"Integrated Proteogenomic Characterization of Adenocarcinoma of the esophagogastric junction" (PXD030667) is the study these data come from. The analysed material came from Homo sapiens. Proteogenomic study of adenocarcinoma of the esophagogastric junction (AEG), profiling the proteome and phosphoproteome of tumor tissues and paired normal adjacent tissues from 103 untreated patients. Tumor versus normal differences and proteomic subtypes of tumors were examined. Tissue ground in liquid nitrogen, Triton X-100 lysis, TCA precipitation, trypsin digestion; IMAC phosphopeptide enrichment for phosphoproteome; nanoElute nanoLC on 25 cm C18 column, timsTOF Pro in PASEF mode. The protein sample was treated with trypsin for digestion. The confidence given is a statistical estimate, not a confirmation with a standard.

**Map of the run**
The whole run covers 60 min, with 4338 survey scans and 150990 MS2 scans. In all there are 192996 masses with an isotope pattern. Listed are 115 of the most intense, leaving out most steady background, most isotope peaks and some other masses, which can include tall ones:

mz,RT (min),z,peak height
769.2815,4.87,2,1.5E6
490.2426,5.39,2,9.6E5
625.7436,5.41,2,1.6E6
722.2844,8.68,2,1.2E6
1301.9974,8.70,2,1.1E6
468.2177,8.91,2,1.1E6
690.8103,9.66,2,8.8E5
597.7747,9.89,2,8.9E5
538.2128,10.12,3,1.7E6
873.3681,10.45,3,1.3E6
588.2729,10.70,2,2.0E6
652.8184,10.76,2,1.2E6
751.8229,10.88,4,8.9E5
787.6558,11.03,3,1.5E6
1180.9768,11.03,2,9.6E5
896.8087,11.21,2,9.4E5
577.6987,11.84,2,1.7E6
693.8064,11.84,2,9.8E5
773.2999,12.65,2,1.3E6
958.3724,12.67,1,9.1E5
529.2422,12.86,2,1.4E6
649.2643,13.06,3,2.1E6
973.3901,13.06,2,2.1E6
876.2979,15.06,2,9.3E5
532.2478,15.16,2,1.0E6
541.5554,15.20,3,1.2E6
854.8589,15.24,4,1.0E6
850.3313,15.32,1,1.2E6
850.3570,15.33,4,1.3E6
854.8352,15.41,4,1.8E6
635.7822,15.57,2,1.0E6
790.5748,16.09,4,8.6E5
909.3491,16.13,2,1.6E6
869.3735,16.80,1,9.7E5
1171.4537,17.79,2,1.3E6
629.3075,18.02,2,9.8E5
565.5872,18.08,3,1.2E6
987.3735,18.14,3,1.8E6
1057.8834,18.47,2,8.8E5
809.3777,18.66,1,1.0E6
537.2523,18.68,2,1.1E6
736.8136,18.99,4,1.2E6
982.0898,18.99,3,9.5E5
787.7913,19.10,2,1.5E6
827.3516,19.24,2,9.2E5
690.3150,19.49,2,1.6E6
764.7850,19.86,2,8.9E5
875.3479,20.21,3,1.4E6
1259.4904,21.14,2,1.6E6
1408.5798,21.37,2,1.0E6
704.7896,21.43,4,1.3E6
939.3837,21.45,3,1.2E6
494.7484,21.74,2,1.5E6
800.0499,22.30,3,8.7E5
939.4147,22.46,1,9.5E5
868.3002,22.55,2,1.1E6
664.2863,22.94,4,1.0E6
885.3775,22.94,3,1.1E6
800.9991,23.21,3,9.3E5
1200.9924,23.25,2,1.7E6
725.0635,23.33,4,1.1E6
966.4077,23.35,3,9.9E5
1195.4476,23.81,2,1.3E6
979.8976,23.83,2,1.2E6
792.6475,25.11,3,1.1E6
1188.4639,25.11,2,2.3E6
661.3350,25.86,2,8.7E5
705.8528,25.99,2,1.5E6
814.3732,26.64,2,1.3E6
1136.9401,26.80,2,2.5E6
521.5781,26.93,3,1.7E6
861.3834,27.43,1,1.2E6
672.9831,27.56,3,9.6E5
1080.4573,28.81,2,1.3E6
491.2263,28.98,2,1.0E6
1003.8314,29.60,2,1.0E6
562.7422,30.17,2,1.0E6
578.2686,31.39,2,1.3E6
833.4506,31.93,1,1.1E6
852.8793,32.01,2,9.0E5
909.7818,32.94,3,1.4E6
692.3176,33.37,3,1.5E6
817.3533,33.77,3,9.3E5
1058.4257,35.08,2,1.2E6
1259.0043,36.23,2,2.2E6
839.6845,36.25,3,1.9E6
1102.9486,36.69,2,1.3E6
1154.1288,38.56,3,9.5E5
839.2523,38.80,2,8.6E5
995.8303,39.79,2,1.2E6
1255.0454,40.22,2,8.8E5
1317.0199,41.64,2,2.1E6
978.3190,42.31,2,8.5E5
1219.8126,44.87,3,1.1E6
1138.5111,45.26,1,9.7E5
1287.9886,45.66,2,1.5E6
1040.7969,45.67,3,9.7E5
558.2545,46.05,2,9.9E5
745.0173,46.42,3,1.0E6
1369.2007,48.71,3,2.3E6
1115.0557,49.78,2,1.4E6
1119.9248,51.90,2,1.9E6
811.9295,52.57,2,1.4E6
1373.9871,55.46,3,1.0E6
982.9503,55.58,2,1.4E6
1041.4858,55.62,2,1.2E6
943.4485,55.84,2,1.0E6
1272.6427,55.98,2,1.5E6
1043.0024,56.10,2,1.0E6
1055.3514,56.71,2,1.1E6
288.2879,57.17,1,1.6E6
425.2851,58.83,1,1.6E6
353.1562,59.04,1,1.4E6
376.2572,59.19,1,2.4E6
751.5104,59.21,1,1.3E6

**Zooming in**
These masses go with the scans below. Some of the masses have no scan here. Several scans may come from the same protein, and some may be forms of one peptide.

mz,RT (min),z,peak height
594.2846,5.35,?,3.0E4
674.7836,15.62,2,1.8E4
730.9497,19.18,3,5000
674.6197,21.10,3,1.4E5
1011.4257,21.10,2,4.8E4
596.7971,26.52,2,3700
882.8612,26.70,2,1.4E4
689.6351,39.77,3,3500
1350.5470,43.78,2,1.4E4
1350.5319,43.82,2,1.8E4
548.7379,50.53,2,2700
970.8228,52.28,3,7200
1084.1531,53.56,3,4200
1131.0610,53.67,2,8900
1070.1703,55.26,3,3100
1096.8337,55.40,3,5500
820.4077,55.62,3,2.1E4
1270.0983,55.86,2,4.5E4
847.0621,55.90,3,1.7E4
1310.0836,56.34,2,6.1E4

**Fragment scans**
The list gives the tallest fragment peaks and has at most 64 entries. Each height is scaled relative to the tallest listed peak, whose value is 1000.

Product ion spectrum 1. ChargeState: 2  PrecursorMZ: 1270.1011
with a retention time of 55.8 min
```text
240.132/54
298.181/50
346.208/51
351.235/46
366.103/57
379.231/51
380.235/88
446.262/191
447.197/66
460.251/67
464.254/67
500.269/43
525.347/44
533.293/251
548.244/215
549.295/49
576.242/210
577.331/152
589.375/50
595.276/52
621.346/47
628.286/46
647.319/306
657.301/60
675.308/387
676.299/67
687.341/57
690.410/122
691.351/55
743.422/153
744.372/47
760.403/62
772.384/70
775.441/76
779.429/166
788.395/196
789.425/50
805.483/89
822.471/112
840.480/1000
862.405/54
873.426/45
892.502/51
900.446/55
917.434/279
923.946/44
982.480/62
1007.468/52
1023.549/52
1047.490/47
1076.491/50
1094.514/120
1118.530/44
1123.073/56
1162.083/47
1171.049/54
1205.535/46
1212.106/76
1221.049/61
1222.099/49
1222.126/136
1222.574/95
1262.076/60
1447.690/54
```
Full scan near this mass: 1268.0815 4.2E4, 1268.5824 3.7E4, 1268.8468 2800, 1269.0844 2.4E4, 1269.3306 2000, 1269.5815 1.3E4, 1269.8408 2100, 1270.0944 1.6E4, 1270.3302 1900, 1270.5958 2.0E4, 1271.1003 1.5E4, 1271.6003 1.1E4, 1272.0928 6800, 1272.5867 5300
Sequences that fit:
#1 TPS(ph)PLVLEGTIEQSS(ph)PPLSPTTK: 0.70
#2 T(ph)PSPLVLEGTIEQSS(ph)PPLSPTTK: 0.25
The fragments leave the site open.
Ion assignments for the leading candidate:
y4 446.262
y5 533.293
y7 743.422
y8 840.480
y9 1007.468
y10 1094.514
y11 1222.574
y12++ 676.299
y18++ 982.480
y21++ 1171.049
b3 366.103
b5 576.242
b6 675.308
b7 788.395
b8 917.434
y8-H2O 822.471
y10-H2O 1076.491
y11-NH3 1205.535
y13-NH3 1447.690
y17-H2O++ 923.946
b6-H3PO4 577.331
b6-H2O 657.301
b7-H3PO4 690.410
a5 548.244
a6 647.319
a7 760.403
PS(ph)PLVL internal 687.341

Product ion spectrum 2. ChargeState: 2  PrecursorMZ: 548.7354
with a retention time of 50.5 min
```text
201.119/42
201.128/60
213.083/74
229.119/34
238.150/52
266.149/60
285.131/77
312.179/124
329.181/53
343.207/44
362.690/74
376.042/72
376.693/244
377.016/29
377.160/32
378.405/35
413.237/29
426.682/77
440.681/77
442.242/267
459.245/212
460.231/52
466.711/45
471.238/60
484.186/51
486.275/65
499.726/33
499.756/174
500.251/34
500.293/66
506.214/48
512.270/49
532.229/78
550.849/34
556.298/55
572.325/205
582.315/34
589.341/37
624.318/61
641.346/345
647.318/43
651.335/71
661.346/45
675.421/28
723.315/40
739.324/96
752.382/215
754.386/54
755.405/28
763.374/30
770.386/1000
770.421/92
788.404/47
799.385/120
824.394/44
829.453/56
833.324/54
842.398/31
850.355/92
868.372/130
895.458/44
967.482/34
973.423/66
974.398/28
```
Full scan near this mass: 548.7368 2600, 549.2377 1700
Sequences that fit:
#1 DLES(ph)LFHR: 0.99
Ion assignments:
y2 312.179
y3 459.245
y4 572.325
y5 739.324
y6 868.372
b2 229.119
y5-H3PO4 641.346
y6-H3PO4 770.386
y6-H2O 850.355
y7-H3PO4++ 442.242
b7-H3PO4 824.394
a2 201.119
prec-H3PO4++ 499.756

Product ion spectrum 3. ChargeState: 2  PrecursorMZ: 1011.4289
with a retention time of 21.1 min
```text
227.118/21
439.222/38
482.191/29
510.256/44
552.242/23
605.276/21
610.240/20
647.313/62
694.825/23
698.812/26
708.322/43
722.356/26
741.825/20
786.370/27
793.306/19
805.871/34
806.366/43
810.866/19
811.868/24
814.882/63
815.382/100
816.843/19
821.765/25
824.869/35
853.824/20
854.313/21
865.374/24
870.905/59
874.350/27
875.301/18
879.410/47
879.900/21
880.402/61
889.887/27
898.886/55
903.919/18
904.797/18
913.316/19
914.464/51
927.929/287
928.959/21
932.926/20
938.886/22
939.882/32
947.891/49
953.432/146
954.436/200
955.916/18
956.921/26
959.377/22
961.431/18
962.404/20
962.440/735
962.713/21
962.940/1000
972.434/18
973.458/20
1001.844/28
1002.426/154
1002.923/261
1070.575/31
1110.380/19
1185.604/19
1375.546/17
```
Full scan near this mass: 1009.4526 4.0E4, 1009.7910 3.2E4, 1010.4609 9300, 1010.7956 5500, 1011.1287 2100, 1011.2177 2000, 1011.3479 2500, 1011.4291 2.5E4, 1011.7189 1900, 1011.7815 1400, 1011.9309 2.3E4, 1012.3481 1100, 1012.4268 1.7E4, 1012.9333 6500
Sequences that fit:
#1 S(ph)PEGEQEDRPGLHAYEK: 0.99
Ion assignments:
y3 439.222
y4 510.256
y5 647.313
y8 914.464
y9 1070.575
y10 1185.604
y13++ 786.370
y14++ 814.882
y15++ 879.410
y16++ 927.929
b12 1375.546
y14-H2O++ 805.871
y14-NH3++ 806.366
y15-NH3++ 870.905
b5-H3PO4 482.191
b6-H3PO4 610.240
b8-H3PO4 854.313
b15-H3PO4++ 824.869
prec-H3PO4++ 962.440
prec-H2O++ 1002.426
prec-NH3++ 1002.923
y14++ iso1 815.382
prec-H3PO4++ iso1 962.940

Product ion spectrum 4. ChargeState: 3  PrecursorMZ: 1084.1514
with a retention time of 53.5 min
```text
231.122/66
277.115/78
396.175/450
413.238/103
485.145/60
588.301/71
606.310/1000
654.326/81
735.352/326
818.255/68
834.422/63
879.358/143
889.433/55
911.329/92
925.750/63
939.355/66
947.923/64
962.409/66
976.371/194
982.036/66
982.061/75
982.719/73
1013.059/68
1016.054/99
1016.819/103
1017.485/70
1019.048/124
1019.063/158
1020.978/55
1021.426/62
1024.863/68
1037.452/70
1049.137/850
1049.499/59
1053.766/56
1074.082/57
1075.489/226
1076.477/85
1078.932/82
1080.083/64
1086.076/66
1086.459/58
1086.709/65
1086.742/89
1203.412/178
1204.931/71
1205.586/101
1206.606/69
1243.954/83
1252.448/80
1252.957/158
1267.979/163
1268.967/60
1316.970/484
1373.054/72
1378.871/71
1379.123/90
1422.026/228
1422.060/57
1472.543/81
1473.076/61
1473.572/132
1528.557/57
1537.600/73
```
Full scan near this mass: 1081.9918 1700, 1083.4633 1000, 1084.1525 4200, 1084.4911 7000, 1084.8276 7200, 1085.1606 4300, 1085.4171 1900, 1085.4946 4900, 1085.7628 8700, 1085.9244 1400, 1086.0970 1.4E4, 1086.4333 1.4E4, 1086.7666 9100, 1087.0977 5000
Sequences that fit: unassigned

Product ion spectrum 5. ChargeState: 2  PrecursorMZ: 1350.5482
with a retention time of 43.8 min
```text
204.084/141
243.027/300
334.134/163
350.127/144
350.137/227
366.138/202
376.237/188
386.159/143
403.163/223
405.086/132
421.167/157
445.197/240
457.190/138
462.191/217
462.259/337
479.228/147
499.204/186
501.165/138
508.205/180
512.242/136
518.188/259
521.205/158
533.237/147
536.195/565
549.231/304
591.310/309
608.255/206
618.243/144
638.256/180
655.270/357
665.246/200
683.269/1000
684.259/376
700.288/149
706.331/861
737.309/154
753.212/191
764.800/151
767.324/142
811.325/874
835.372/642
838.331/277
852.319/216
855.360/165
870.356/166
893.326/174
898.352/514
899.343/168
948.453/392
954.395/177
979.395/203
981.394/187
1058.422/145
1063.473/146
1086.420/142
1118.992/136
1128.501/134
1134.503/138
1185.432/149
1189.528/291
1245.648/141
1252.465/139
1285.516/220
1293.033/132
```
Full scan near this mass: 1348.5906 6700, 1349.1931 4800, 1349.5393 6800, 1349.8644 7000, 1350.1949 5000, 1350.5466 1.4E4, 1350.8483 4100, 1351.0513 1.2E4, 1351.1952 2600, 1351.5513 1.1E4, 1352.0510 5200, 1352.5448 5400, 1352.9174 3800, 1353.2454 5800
Sequences that fit:
#1 DAYADFQSTSAQQGS(ph)DLEDESSLR: 0.98
Ion assignments:
y4 462.259
y5 591.310
y6 706.331
y7 835.372
y8 948.453
y9 1063.473
y23++ 1293.033
b3 350.137
b4 421.167
b5 536.195
b6 683.269
b7 811.325
b8 898.352
b10 1086.420
b12 1285.516
y11-H3PO4 1189.528
b4-H2O 403.163
b5-H2O 518.188
b6-H2O 665.246
b9-H2O 981.394
a6 655.270
a8 870.356
ADF internal 334.134
ADFQ internal 462.191

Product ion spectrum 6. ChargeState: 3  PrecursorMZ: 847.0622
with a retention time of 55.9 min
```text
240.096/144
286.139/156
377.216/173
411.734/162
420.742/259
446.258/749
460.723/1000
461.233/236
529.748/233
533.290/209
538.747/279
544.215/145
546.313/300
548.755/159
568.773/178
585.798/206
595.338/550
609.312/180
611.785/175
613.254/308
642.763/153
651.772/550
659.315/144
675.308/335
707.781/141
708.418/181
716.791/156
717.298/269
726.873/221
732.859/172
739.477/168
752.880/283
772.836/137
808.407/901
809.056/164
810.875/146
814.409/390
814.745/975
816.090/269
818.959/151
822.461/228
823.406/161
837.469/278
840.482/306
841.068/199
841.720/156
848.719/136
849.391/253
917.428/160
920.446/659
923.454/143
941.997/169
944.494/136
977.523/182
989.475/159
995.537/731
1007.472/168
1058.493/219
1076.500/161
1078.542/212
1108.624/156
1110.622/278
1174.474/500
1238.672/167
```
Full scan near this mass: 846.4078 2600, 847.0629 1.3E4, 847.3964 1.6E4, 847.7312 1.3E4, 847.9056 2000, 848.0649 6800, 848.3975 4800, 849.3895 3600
Sequences that fit:
#1 TPSPLVLEGTIEQS(ph)SPPLS(ph)PTTK: 0.50
#2 TPSPLVLEGTIEQSS(ph)PPLS(ph)PTTK: 0.45
The fragments leave the site open.
Ion assignments for the leading candidate:
y4 446.258
y5 613.254
y7 823.406
y8 920.446
y8++ 460.723
y9 1007.472
y10 1174.474
y11++ 651.772
y13++ 772.836
b3 286.139
b6 595.338
b7 708.418
b8 837.469
b10 995.537
b11 1108.624
y8-H3PO4 822.461
y8-H3PO4++ 411.734
y9-H2O 989.475
y10-H3PO4 1076.500
y10-H3PO4++ 538.747
y11-H2O++ 642.763
y12-NH3++ 707.781
y20-H3PO4++ 1078.542
b10-H2O 977.523
prec-H3PO4+++ 814.409
prec-H2O+++ 841.068
prec-H3PO4+++ iso1 814.745

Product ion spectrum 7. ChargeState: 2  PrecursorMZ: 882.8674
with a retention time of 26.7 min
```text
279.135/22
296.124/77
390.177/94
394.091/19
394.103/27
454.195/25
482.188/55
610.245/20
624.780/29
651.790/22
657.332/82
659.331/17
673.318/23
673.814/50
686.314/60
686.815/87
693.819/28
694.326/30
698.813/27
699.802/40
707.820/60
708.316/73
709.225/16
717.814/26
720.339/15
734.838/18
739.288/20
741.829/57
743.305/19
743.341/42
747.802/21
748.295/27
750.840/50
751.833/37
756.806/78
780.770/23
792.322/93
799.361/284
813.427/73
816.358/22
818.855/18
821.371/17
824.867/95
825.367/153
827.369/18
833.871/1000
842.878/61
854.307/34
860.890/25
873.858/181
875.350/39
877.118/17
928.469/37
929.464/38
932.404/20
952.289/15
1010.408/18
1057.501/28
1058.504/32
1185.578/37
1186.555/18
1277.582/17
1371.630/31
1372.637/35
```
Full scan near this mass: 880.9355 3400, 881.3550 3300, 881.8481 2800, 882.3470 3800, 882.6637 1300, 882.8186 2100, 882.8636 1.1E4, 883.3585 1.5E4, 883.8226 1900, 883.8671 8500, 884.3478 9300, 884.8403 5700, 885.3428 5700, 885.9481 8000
Against scan 3, the neutral mass is about 257.12 Da lighter. Moved by the same mass, divided by the ion's charge: scan 3's y8 to 657.332 (y6 here), y10 to 928.469 (y8 here), y14++ to 686.314 (y12++ here), y15++ to 750.840 (y13++ here), y16++ to 799.361 (y14++ here).
Sequences that fit:
#1 S(ph)PEGEQEDRPGLHAY: 0.99
Ion assignments:
y3 390.177
y6 657.332
y7 813.427
y8 928.469
y9 1057.501
y10 1185.578
y12 1371.630
y12++ 686.314
y13++ 750.840
y14++ 799.361
b3 394.103
b8 952.289
b13++ 756.806
b14++ 792.322
y13-H2O++ 741.829
b3-H3PO4 296.124
b5-H3PO4 482.188
b6-H3PO4 610.245
b7-H3PO4 739.288
b8-H3PO4 854.307
b9-H3PO4 1010.408
b12-H3PO4 1277.582
b13-H3PO4++ 707.820
b13-H2O++ 747.802
b13-NH3++ 748.295
b14-H3PO4++ 743.341
prec-H3PO4++ 833.871
prec-H2O++ 873.858
y12++ iso1 686.815
b13-H3PO4++ iso1 708.316
y9 iso1 1058.504
y12 iso1 1372.637

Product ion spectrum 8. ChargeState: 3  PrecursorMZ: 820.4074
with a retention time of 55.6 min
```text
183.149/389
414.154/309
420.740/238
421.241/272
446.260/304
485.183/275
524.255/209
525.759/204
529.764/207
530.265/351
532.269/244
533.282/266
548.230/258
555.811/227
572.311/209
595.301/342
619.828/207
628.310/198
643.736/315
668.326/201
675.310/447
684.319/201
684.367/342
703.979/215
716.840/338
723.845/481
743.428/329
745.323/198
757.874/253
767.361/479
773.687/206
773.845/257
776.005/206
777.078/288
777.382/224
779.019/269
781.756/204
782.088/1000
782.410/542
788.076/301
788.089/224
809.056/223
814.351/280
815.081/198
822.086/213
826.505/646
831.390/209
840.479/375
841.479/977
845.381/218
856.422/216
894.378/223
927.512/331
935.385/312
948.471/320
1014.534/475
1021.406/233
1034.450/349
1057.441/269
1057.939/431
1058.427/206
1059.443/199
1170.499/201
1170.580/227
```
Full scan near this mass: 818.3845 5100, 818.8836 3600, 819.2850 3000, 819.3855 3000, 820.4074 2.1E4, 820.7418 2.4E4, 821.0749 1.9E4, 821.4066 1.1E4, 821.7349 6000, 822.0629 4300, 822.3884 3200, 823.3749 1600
Sequences that fit:
#1 T(ph)PSPLVLEGTIEQSSPPLSPTTK: 0.60
#2 TPS(ph)PLVLEGTIEQSSPPLSPTTK: 0.30
The fragments leave the site open.
Ion assignments for the leading candidate:
y4 446.260
y7 743.428
y8 840.479
y8++ 420.740
y9 927.512
b6 675.310
b11-H2O 1170.580

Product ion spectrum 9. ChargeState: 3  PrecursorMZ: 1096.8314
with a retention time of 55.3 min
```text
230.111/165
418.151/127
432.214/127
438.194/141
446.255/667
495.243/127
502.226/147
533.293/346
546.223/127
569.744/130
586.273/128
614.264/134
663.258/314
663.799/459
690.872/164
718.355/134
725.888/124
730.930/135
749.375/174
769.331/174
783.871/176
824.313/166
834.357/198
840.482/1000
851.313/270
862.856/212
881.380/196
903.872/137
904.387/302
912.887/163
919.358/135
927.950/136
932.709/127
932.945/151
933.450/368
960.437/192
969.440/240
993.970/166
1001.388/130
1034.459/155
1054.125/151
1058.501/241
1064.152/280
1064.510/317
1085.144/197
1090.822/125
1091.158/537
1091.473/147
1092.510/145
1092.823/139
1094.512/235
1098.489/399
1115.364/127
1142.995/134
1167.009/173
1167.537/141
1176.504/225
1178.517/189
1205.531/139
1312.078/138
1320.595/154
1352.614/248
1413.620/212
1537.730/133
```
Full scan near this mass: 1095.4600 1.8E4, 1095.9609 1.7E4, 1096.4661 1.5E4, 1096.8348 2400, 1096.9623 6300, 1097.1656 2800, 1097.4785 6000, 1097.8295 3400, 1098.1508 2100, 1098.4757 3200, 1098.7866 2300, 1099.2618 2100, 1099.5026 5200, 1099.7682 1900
Sequences that fit:
#1 C(cam)QQPRT(ph)PS(ph)PLVLEGTIEQSS(ph)PPLSPTTK: 0.70
#2 C(cam)QQPRT(ph)PS(ph)PLVLEGTIEQS(ph)SPPLSPTTK: 0.15
The fragments leave the site open.
Ion assignments for the leading candidate:
y4 446.255
y5 533.293
y8 840.482
y10 1094.512
y17++ 932.945
b6 851.313
b8 1115.364
b10++ 663.258
b12++ 769.331
b15++ 912.887
b16++ 969.440
y9-H2O++ 495.243
y11-NH3 1205.531
b10-H3PO4++ 614.264
b11-H3PO4++ 663.799
b15-H2O++ 903.872
b15-NH3++ 904.387
b16-H2O++ 960.437
b19-H3PO4++ 1092.510
b24-NH3++ 1413.620
prec-H3PO4+++ 1064.152
prec-H2O+++ 1090.822
prec-NH3+++ 1091.158

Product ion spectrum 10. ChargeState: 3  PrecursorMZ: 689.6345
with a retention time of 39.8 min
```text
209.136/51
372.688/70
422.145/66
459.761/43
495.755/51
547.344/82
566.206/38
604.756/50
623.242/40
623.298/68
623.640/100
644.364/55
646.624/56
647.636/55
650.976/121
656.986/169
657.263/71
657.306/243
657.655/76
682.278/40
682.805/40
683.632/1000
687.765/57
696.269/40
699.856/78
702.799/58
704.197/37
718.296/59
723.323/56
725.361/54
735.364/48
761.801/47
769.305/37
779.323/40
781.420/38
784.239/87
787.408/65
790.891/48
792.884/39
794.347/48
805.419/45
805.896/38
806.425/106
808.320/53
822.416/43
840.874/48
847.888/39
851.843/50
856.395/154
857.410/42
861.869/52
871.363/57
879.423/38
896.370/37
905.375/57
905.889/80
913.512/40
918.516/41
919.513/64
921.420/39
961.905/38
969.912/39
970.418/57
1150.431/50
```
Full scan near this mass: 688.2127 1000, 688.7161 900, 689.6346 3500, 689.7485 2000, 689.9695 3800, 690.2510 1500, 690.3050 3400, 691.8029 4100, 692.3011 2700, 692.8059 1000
Sequences that fit:
#1 EKEDS(ph)DEVHLEELSLSK: 0.99
Ion assignments:
y5 547.344
y7 805.419
y8 918.516
y8++ 459.761
y12++ 699.856
y14++ 840.874
y16+++ 646.624
b6 784.239
b11++ 696.269
y7-H2O 787.408
y15-H3PO4++ 856.395
b9-H2O++ 566.206
b10-NH3++ 623.242
b11-NH3++ 687.765
b13-H2O++ 808.320
b14-H2O++ 851.843
prec-H3PO4+++ 656.986
prec-H2O+++ 683.632

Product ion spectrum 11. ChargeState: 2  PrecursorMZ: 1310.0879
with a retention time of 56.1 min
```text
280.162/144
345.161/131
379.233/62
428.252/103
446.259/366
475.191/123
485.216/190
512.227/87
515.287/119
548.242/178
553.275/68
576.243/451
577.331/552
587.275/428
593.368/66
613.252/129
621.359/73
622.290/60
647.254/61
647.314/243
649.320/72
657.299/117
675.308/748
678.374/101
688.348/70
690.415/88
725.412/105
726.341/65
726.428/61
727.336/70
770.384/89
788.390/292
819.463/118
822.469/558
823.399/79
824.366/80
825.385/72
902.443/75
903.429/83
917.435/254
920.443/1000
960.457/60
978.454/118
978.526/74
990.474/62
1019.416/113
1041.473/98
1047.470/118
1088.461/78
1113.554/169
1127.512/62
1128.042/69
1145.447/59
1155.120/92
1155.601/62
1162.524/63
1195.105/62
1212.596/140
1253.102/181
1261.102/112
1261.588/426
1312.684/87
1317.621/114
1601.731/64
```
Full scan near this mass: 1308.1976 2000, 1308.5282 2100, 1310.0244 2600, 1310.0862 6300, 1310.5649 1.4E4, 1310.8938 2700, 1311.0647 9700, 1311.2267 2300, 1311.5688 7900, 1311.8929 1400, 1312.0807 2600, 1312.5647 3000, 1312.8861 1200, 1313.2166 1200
Sequences that fit:
#1 T(ph)PSPLVLEGTIEQSS(ph)PPLS(ph)PTTK: 0.55
#2 T(ph)PSPLVLEGTIEQS(ph)SPPLS(ph)PTTK: 0.15
#3 TPS(ph)PLVLEGTIEQSS(ph)PPLS(ph)PTTK: 0.05
#4 T(ph)PSPLVLEGT(ph)IEQSSPPLS(ph)PTTK: 0.05
The fragments leave the site open.
Ion assignments for the leading candidate:
y4 446.259
y5 613.252
y6 726.341
y7 823.399
y8 920.443
b5 576.243
b6 675.308
b7 788.390
b8 917.435
b12 1317.621
y4-H2O 428.252
y5-H3PO4 515.287
y7-H3PO4 725.412
y8-H3PO4 822.469
y8-H2O 902.443
y8-NH3 903.429
y21-NH3++ 1162.524
b6-H3PO4 577.331
b6-H2O 657.299
b7-H3PO4 690.415
b7-H2O 770.384
b8-H3PO4 819.463
b15-H3PO4 1601.731
a5 548.242
a6 647.314
prec-H3PO4++ 1261.102
S(ph)PPL internal 475.191

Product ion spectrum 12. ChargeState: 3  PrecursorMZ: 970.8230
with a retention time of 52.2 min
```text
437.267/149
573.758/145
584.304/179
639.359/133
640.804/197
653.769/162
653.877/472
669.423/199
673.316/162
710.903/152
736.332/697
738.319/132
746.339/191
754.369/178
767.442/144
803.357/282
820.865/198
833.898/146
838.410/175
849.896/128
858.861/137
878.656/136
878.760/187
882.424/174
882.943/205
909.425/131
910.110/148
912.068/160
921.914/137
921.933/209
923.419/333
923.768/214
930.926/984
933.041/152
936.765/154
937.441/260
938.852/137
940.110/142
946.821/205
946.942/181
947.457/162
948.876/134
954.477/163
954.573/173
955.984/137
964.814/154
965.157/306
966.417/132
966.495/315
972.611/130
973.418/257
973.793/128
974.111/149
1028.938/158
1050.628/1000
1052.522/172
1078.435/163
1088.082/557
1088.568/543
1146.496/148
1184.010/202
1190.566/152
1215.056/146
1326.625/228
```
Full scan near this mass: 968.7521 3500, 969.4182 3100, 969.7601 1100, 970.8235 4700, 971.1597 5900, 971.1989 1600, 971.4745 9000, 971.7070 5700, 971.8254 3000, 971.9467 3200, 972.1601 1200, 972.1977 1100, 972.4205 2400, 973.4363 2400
Sequences that fit:
#1 LKGS(ph)GGGVPGGSETGGLGGPGTPGGGLPQLALK: 0.60
Ion assignments:
y6 669.423
y11 1050.628
y25++ 1088.082
b8 736.332
b17++ 746.339
b19++ 803.357
b22++ 930.926
y31-NH3++ 1326.625
b13-NH3 1146.496
b16-H3PO4++ 640.804
b19-H3PO4++ 754.369
b22-H2O++ 921.914
prec-H2O+++ 964.814
prec-NH3+++ 965.157

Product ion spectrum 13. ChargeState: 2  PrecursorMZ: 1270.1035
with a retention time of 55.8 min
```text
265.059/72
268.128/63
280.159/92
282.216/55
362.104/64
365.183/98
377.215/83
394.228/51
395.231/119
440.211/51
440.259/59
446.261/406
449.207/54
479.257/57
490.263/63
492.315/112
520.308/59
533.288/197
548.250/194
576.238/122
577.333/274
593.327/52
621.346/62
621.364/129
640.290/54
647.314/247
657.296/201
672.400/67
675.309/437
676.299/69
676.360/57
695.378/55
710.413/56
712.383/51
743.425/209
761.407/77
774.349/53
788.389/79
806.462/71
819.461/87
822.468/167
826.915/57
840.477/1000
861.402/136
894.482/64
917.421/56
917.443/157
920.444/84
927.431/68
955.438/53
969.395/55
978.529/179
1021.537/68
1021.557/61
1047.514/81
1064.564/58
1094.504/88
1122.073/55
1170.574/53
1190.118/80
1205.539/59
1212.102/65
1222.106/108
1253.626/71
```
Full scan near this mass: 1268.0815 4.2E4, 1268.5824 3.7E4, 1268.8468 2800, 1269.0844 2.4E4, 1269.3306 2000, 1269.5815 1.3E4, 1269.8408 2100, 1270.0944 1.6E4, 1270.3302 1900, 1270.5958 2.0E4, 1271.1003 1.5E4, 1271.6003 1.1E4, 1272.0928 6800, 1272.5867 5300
Sequences that fit:
#1 T(ph)PSPLVLEGTIEQSS(ph)PPLSPTTK: 0.50
#2 TPS(ph)PLVLEGTIEQSS(ph)PPLSPTTK: 0.35
#3 T(ph)PSPLVLEGTIEQS(ph)SPPLSPTTK: 0.10
#4 TPS(ph)PLVLEGTIEQS(ph)SPPLSPTTK: 0.05
The fragments leave the site open.
Ion assignments for the leading candidate:
y4 446.261
y5 533.288
y7 743.425
y8 840.477
y10 1094.504
y12++ 676.299
b5 576.238
b6 675.309
b7 788.389
b8 917.443
y8-H2O 822.468
y11-NH3 1205.539
y12-H3PO4 1253.626
b3-H3PO4 268.128
b4-H3PO4 365.183
b6-H3PO4 577.333
b6-H2O 657.296
b8-H3PO4 819.461
b11-H2O 1170.574
a6 647.314
PPLSPT internal 593.327

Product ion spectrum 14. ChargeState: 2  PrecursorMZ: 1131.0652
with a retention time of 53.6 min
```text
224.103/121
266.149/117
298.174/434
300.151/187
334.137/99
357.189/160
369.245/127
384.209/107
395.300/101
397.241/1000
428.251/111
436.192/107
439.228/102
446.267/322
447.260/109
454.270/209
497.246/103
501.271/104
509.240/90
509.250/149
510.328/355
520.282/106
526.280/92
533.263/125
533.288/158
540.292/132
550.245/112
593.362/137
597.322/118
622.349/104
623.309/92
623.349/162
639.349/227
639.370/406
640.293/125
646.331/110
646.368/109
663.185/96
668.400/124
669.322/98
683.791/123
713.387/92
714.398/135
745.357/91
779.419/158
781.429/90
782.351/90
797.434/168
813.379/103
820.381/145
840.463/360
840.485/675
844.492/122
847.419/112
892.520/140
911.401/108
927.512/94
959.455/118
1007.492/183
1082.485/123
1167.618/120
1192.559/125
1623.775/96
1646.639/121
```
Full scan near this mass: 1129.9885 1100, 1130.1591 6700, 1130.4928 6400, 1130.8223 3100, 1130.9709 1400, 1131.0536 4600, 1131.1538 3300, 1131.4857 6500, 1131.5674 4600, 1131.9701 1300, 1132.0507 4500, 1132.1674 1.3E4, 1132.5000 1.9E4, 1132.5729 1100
Sequences that fit:
#1 SPLVLEGTIEQS(ph)SPPLSPTTK: 0.70
#2 SPLVLEGTIEQSS(ph)PPLSPTTK: 0.25
The fragments leave the site open.
Ion assignments for the leading candidate:
y4 446.267
y5 533.288
y6 646.368
y8 840.485
y9 927.512
b3 298.174
b4 397.241
b5 510.328
b6 639.370
b8 797.434
b11 1167.618
y4-H2O 428.251
b8-H2O 779.419
b9-H2O 892.520
a4 369.245
LEG internal 300.151
PLSPTT internal 597.322

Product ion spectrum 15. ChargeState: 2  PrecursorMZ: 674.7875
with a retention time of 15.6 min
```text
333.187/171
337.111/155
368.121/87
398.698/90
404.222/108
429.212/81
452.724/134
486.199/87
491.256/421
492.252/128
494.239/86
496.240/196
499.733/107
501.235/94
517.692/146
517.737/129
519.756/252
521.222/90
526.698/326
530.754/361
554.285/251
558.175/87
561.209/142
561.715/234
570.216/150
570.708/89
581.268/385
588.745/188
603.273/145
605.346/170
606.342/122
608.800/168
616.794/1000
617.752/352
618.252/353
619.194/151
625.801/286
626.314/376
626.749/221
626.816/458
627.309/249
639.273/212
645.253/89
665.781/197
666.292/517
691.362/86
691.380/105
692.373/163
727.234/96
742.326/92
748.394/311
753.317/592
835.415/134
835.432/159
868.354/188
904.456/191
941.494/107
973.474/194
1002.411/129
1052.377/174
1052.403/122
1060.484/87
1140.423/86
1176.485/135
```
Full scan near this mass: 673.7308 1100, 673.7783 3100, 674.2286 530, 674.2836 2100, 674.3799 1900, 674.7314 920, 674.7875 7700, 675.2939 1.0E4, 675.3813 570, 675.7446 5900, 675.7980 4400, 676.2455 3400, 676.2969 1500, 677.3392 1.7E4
Sequences that fit:
#1 ATSSS(ph)SGSLSATGR: 0.95
Ion assignments:
y3 333.187
y4 404.222
y5 491.256
y7 691.380
y8 748.394
y9 835.432
y10 1002.411
y12 1176.485
y12++ 588.745
y13++ 639.273
y10-H3PO4 904.456
y10-H3PO4++ 452.724
y11-H3PO4++ 496.240
b8-H2O 727.234
prec-H3PO4++ 625.801
prec-H2O++ 665.781

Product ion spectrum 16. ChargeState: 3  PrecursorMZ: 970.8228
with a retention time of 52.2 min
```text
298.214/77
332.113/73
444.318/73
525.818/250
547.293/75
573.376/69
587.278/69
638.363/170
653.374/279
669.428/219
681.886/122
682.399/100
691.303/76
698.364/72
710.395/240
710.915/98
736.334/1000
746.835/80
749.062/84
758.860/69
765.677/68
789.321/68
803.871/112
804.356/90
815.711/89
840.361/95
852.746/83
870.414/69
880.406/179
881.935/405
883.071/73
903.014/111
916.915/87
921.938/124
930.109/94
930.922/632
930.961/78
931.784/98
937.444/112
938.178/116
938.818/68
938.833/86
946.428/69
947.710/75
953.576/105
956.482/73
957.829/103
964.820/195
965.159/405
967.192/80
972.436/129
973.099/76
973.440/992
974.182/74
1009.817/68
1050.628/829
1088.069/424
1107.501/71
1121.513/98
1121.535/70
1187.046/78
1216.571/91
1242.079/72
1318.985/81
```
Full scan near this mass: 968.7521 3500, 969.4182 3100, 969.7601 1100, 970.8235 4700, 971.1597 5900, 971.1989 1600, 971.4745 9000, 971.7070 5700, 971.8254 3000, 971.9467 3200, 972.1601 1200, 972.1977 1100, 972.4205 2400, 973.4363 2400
Sequences that fit:
#1 LKGS(ph)GGGVPGGSETGGLGGPGTPGGGLPQLALK: 0.90
Ion assignments:
y4 444.318
y6 669.428
y10 953.576
y11 1050.628
y11++ 525.818
y14++ 653.374
y15++ 681.886
y16++ 710.395
y25++ 1088.069
b8 736.334
b21++ 880.406
b22++ 930.922
b27++ 1121.535
b8-H3PO4 638.363
b22-H3PO4++ 881.935
b22-H2O++ 921.938
prec-H3PO4+++ 938.178
prec-H2O+++ 964.820
prec-NH3+++ 965.159
LAL internal 298.214

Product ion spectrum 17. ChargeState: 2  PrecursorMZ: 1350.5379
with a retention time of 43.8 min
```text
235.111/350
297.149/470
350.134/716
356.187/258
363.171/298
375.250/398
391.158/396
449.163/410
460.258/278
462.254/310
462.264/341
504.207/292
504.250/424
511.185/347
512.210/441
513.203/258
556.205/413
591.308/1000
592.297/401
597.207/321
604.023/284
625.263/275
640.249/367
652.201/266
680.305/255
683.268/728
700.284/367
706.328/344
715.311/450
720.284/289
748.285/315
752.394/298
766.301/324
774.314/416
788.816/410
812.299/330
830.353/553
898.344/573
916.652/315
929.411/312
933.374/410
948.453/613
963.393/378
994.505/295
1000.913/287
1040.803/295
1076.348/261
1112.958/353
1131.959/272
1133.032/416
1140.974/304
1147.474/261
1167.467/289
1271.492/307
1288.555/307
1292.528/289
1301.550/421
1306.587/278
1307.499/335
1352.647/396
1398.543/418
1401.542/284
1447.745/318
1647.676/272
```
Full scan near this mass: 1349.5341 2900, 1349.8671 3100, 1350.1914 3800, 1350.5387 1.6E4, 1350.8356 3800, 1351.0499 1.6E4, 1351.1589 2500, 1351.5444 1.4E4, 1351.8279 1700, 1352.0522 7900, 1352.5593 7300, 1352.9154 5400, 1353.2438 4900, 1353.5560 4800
The same precursor as scan 5 and at about the same time. Recurring here: that scan's b3, b6, b8, y4, y5, y6 and y8.
Sequences that fit:
#1 DAYADFQSTSAQQGS(ph)DLEDESSLR: 0.75
#2 DAYADFQSTS(ph)AQQGSDLEDESSLR: 0.10
#3 DAYADFQS(ph)TSAQQGSDLEDESSLR: 0.05
The fragments leave the site open.
Ion assignments for the leading candidate:
y4 462.264
y5 591.308
y6 706.328
y8 948.453
b3 350.134
b6 683.268
b8 898.344
y12-NH3 1398.543
y18-NH3++ 1000.913
y20-NH3++ 1131.959
y21-NH3++ 1167.467
prec-H3PO4++ 1301.550
DFQ internal 391.158

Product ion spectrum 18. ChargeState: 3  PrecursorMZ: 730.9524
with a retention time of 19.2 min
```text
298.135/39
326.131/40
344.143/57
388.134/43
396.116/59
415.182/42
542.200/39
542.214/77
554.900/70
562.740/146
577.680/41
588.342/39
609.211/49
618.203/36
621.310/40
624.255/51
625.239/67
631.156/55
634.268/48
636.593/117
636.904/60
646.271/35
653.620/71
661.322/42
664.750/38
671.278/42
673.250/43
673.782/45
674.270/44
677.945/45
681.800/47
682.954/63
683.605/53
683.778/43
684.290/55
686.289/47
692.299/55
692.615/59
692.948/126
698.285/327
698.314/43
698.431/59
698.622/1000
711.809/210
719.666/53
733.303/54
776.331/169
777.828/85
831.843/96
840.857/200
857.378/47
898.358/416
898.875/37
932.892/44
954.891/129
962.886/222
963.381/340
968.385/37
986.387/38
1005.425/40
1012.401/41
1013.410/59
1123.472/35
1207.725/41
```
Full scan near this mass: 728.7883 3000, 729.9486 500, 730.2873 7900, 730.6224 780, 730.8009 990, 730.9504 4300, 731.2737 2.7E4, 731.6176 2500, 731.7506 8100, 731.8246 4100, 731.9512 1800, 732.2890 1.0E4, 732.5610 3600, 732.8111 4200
Sequences that fit:
#1 S(ph)VEDEEEAVHEQC(cam)QHER: 0.90
Ion assignments:
y6 857.378
y8 1123.472
y11++ 711.809
y12++ 776.331
y13++ 840.857
y14++ 898.358
y15++ 962.886
b3 396.116
y7-H2O 968.385
y13-H2O++ 831.843
b3-H3PO4 298.135
b5-H3PO4 542.214
prec-H3PO4+++ 698.285
VED-H2O internal 326.131
VED internal 344.143
EEE internal 388.134
y15++ iso1 963.381

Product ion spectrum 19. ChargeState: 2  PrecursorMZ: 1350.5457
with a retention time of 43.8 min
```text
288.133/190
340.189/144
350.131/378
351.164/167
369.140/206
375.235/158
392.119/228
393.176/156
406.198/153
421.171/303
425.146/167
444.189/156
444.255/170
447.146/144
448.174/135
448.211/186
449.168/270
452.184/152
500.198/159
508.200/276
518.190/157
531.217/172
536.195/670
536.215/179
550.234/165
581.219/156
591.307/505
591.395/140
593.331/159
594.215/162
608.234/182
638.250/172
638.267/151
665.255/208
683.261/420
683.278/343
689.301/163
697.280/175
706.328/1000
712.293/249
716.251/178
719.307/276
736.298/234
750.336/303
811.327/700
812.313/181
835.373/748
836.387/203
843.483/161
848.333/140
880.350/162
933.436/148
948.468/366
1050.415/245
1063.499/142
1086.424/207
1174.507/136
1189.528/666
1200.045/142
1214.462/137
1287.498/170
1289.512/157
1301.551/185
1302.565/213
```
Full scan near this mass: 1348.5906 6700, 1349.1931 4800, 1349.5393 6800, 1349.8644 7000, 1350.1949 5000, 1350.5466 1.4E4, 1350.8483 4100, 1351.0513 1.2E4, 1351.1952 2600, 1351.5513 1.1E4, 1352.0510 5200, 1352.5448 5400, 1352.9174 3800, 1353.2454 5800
Same precursor as scan 5 and at about the same time. The peaks in common include scan 5's b5, b6, b7, b10, y5, y6, y7 and y8.
Sequences that fit:
#1 DAYADFQSTSAQQGS(ph)DLEDESSLR: 0.99
Ion assignments:
y3 375.235
y5 591.307
y6 706.328
y7 835.373
y8 948.468
y9 1063.499
y11 1287.498
b3 350.131
b4 421.171
b5 536.195
b6 683.261
b7 811.327
b10 1086.424
y4-H2O 444.255
y6-NH3 689.301
y11-H3PO4 1189.528
b5-H2O 518.190
b6-H2O 665.255
b8-H2O 880.350
a4 393.176
a5 508.200
prec-H3PO4++ 1301.551

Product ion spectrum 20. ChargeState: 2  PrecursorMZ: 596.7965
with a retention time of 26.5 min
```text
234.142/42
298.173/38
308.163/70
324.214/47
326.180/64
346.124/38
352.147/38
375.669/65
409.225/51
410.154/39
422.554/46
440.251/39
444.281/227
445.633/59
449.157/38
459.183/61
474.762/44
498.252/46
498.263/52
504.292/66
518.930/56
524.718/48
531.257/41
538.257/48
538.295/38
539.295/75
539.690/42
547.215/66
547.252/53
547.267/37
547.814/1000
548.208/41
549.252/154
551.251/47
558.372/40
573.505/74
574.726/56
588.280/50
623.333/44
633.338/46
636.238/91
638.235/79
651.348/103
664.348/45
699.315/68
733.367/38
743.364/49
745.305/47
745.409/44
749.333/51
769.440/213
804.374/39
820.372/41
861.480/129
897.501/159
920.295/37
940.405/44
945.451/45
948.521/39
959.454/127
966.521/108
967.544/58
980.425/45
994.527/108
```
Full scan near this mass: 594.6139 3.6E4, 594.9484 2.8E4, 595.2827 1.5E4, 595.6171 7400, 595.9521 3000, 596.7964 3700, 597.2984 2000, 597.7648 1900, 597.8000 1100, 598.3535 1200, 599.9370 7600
Sequences that fit:
#1 KS(ph)QPDLPISK: 0.99
Ion assignments:
y2 234.142
y4 444.281
y7 769.440
y8 897.501
b5 636.238
b6 749.333
b8 959.454
y8-H2O++ 440.251
y9-H3PO4 966.521
b3-H3PO4 326.180
b5-H3PO4 538.257
b6-H3PO4 651.348
b8-H3PO4 861.480
b9-H3PO4 948.521
b9-H3PO4++ 474.762
prec-H3PO4++ 547.814
prec-NH3++ 588.280
PIS internal 298.173
PDLPIS internal 623.333

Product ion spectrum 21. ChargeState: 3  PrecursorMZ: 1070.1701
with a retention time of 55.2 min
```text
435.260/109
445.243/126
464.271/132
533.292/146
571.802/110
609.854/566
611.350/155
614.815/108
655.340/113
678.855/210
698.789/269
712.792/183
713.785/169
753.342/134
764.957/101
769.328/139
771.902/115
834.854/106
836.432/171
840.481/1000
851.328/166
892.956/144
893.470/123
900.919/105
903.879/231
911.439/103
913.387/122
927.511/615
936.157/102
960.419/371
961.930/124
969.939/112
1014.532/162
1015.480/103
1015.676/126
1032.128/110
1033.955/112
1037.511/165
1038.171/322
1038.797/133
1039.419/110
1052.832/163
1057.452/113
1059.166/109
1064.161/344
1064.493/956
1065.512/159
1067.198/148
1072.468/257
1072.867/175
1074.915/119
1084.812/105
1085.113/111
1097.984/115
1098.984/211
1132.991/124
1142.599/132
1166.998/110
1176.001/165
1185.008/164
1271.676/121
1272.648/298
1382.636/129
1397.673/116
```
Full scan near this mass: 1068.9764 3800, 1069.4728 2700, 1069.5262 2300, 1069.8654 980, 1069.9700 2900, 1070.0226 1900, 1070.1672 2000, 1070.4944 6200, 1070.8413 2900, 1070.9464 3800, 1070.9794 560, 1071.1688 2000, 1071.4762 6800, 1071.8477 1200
Sequences that fit:
#1 C(cam)QQPRT(ph)PS(ph)PLVLEGTIEQSSPPLSPTTK: 0.90
Ion assignments:
y5 533.292
y8 840.481
y9 927.511
y10 1014.532
y11 1142.599
y11++ 571.802
y15++ 771.902
y16++ 836.432
y17++ 892.956
b6 851.328
b11++ 712.792
b12++ 769.328
b17++ 1033.955
b18++ 1097.984
b20++ 1185.008
b6-H3PO4 753.342
b15-H2O++ 903.879
b16-H2O++ 960.419
b19-NH3++ 1132.991
b20-H2O++ 1176.001
prec-H3PO4+++ 1037.511
prec-H2O+++ 1064.161
prec-NH3+++ 1064.493

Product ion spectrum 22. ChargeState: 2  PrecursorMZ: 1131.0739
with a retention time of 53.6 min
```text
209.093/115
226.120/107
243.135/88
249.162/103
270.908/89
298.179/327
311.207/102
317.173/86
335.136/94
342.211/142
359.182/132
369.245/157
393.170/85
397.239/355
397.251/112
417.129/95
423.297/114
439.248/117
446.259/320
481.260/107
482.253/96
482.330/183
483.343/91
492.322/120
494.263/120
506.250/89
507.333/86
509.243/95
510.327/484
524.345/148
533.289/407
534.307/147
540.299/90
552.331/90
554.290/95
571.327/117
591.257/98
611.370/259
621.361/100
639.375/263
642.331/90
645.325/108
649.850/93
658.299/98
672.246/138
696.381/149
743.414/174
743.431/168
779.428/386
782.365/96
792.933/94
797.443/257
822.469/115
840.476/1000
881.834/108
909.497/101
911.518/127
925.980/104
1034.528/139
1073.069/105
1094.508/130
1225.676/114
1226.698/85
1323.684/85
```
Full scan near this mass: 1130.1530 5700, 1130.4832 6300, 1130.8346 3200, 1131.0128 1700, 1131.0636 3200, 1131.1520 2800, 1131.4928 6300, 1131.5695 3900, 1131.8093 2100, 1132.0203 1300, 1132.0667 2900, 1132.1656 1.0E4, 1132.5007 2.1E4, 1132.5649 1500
Sequences that fit:
#1 SPLVLEGTIEQSS(ph)PPLSPTTK: 0.90
#2 SPLVLEGTIEQS(ph)SPPLSPTTK: 0.10
The fragments leave the site open.
Ion assignments for the leading candidate:
y4 446.259
y5 533.289
y7 743.431
y8 840.476
y10 1094.508
b3 298.179
b4 397.239
b5 510.327
b6 639.375
b7 696.381
b8 797.443
y8-H2O 822.469
y9-H3PO4 909.497
b5-H2O 492.322
b6-H2O 621.361
b8-H2O 779.428
b13-H3PO4 1323.684
a5 482.330
a6 611.370
LE internal 243.135
PLVL internal 423.297

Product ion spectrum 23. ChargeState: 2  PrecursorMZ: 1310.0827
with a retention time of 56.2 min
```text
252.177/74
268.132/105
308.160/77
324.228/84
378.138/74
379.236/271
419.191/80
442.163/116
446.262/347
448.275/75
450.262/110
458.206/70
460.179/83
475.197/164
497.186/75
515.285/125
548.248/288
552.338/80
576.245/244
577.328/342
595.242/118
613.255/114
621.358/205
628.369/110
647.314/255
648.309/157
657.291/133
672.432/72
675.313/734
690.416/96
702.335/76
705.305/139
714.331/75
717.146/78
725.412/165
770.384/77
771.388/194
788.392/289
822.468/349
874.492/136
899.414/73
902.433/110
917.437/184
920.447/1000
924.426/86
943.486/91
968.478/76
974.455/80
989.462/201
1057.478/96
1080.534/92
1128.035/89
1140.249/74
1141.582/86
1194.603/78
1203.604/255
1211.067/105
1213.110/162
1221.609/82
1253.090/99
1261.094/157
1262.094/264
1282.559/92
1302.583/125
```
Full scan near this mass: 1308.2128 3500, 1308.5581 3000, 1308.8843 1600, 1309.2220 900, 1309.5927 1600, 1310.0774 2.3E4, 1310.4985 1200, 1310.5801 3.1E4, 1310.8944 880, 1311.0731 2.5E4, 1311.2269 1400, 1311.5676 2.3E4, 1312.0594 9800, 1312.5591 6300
Sequences that fit:
#1 TPS(ph)PLVLEGTIEQSS(ph)PPLS(ph)PTTK: 0.45
#2 T(ph)PSPLVLEGTIEQSS(ph)PPLS(ph)PTTK: 0.45
The fragments leave the site open.
Ion assignments for the leading candidate:
y4 446.262
y5 613.255
y8 920.447
b5 576.245
b6 675.313
b7 788.392
b8 917.437
b9 974.455
y5-H3PO4 515.285
y5-H2O 595.242
y6-H3PO4 628.369
y7-H3PO4 725.412
y8-H3PO4 822.468
y8-H2O 902.433
y9-H3PO4 989.462
b3-H3PO4 268.132
b6-H3PO4 577.328
b6-H2O 657.291
b7-H3PO4 690.416
b7-H2O 770.384
b8-H2O 899.414
b10-H2O 1057.478
a5 548.248
a6 647.314
prec-H3PO4++ 1261.094
PS(ph)PL internal 475.197
PLVLE internal 552.338

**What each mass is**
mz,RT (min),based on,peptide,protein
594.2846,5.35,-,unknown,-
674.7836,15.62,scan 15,ATSSS(ph)SGSLSATGR,LMNB2
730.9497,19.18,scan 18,S(ph)VEDEEEAVHEQC(cam)QHER,LSP1
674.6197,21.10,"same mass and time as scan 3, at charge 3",S(ph)PEGEQEDRPGLHAYEK,LSP1
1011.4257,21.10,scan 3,S(ph)PEGEQEDRPGLHAYEK,LSP1
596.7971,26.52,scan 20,KS(ph)QPDLPISK,LSP1
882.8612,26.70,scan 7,S(ph)PEGEQEDRPGLHAY,LSP1
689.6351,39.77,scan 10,EKEDS(ph)DEVHLEELSLSK,LSP1
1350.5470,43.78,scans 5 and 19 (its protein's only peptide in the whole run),DAYADFQSTSAQQGS(ph)DLEDESSLR,PNPLA7 (rests on one peptide)
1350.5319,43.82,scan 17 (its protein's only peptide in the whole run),DAYADFQSTSAQQGS(ph)DLEDESSLR (site uncertain),PNPLA7 (rests on one peptide)
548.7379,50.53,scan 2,DLES(ph)LFHR,LMNB2
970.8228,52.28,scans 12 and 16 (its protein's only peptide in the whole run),LKGS(ph)GGGVPGGSETGGLGGPGTPGGGLPQLALK,PEX11B (rests on one peptide)
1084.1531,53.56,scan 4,unknown,-
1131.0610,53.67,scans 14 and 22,SPLVLEGTIEQSS(ph)PPLSPTTK (site uncertain),LSP1
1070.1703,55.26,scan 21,C(cam)QQPRT(ph)PS(ph)PLVLEGTIEQSSPPLSPTTK,LSP1
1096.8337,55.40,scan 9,C(cam)QQPRT(ph)PS(ph)PLVLEGTIEQSS(ph)PPLSPTTK (site uncertain),LSP1
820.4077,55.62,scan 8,T(ph)PSPLVLEGTIEQSSPPLSPTTK (site uncertain),LSP1
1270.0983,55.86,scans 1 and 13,TPS(ph)PLVLEGTIEQSS(ph)PPLSPTTK (site uncertain),LSP1
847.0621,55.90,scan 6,TPSPLVLEGTIEQS(ph)SPPLS(ph)PTTK (site uncertain),LSP1
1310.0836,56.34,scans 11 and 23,T(ph)PSPLVLEGTIEQSS(ph)PPLS(ph)PTTK (site uncertain),LSP1

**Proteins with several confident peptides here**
- Scans 1, 3, 6, 7, 8, 9, 10, 11, 13, 14, 18, 20, 21, 22 and 23: 8 peptides of Lymphocyte-specific protein 1 (LSP1, P33241). These scans cover residues 24-40, 111-142, 170-197 and 217-226 of its 339 residues.
- Scans 2 and 15: 2 peptides of Lamin-B2 (LMNB2, Q03252). These scans cover residues 151-158 and 417-430 of its 620 residues.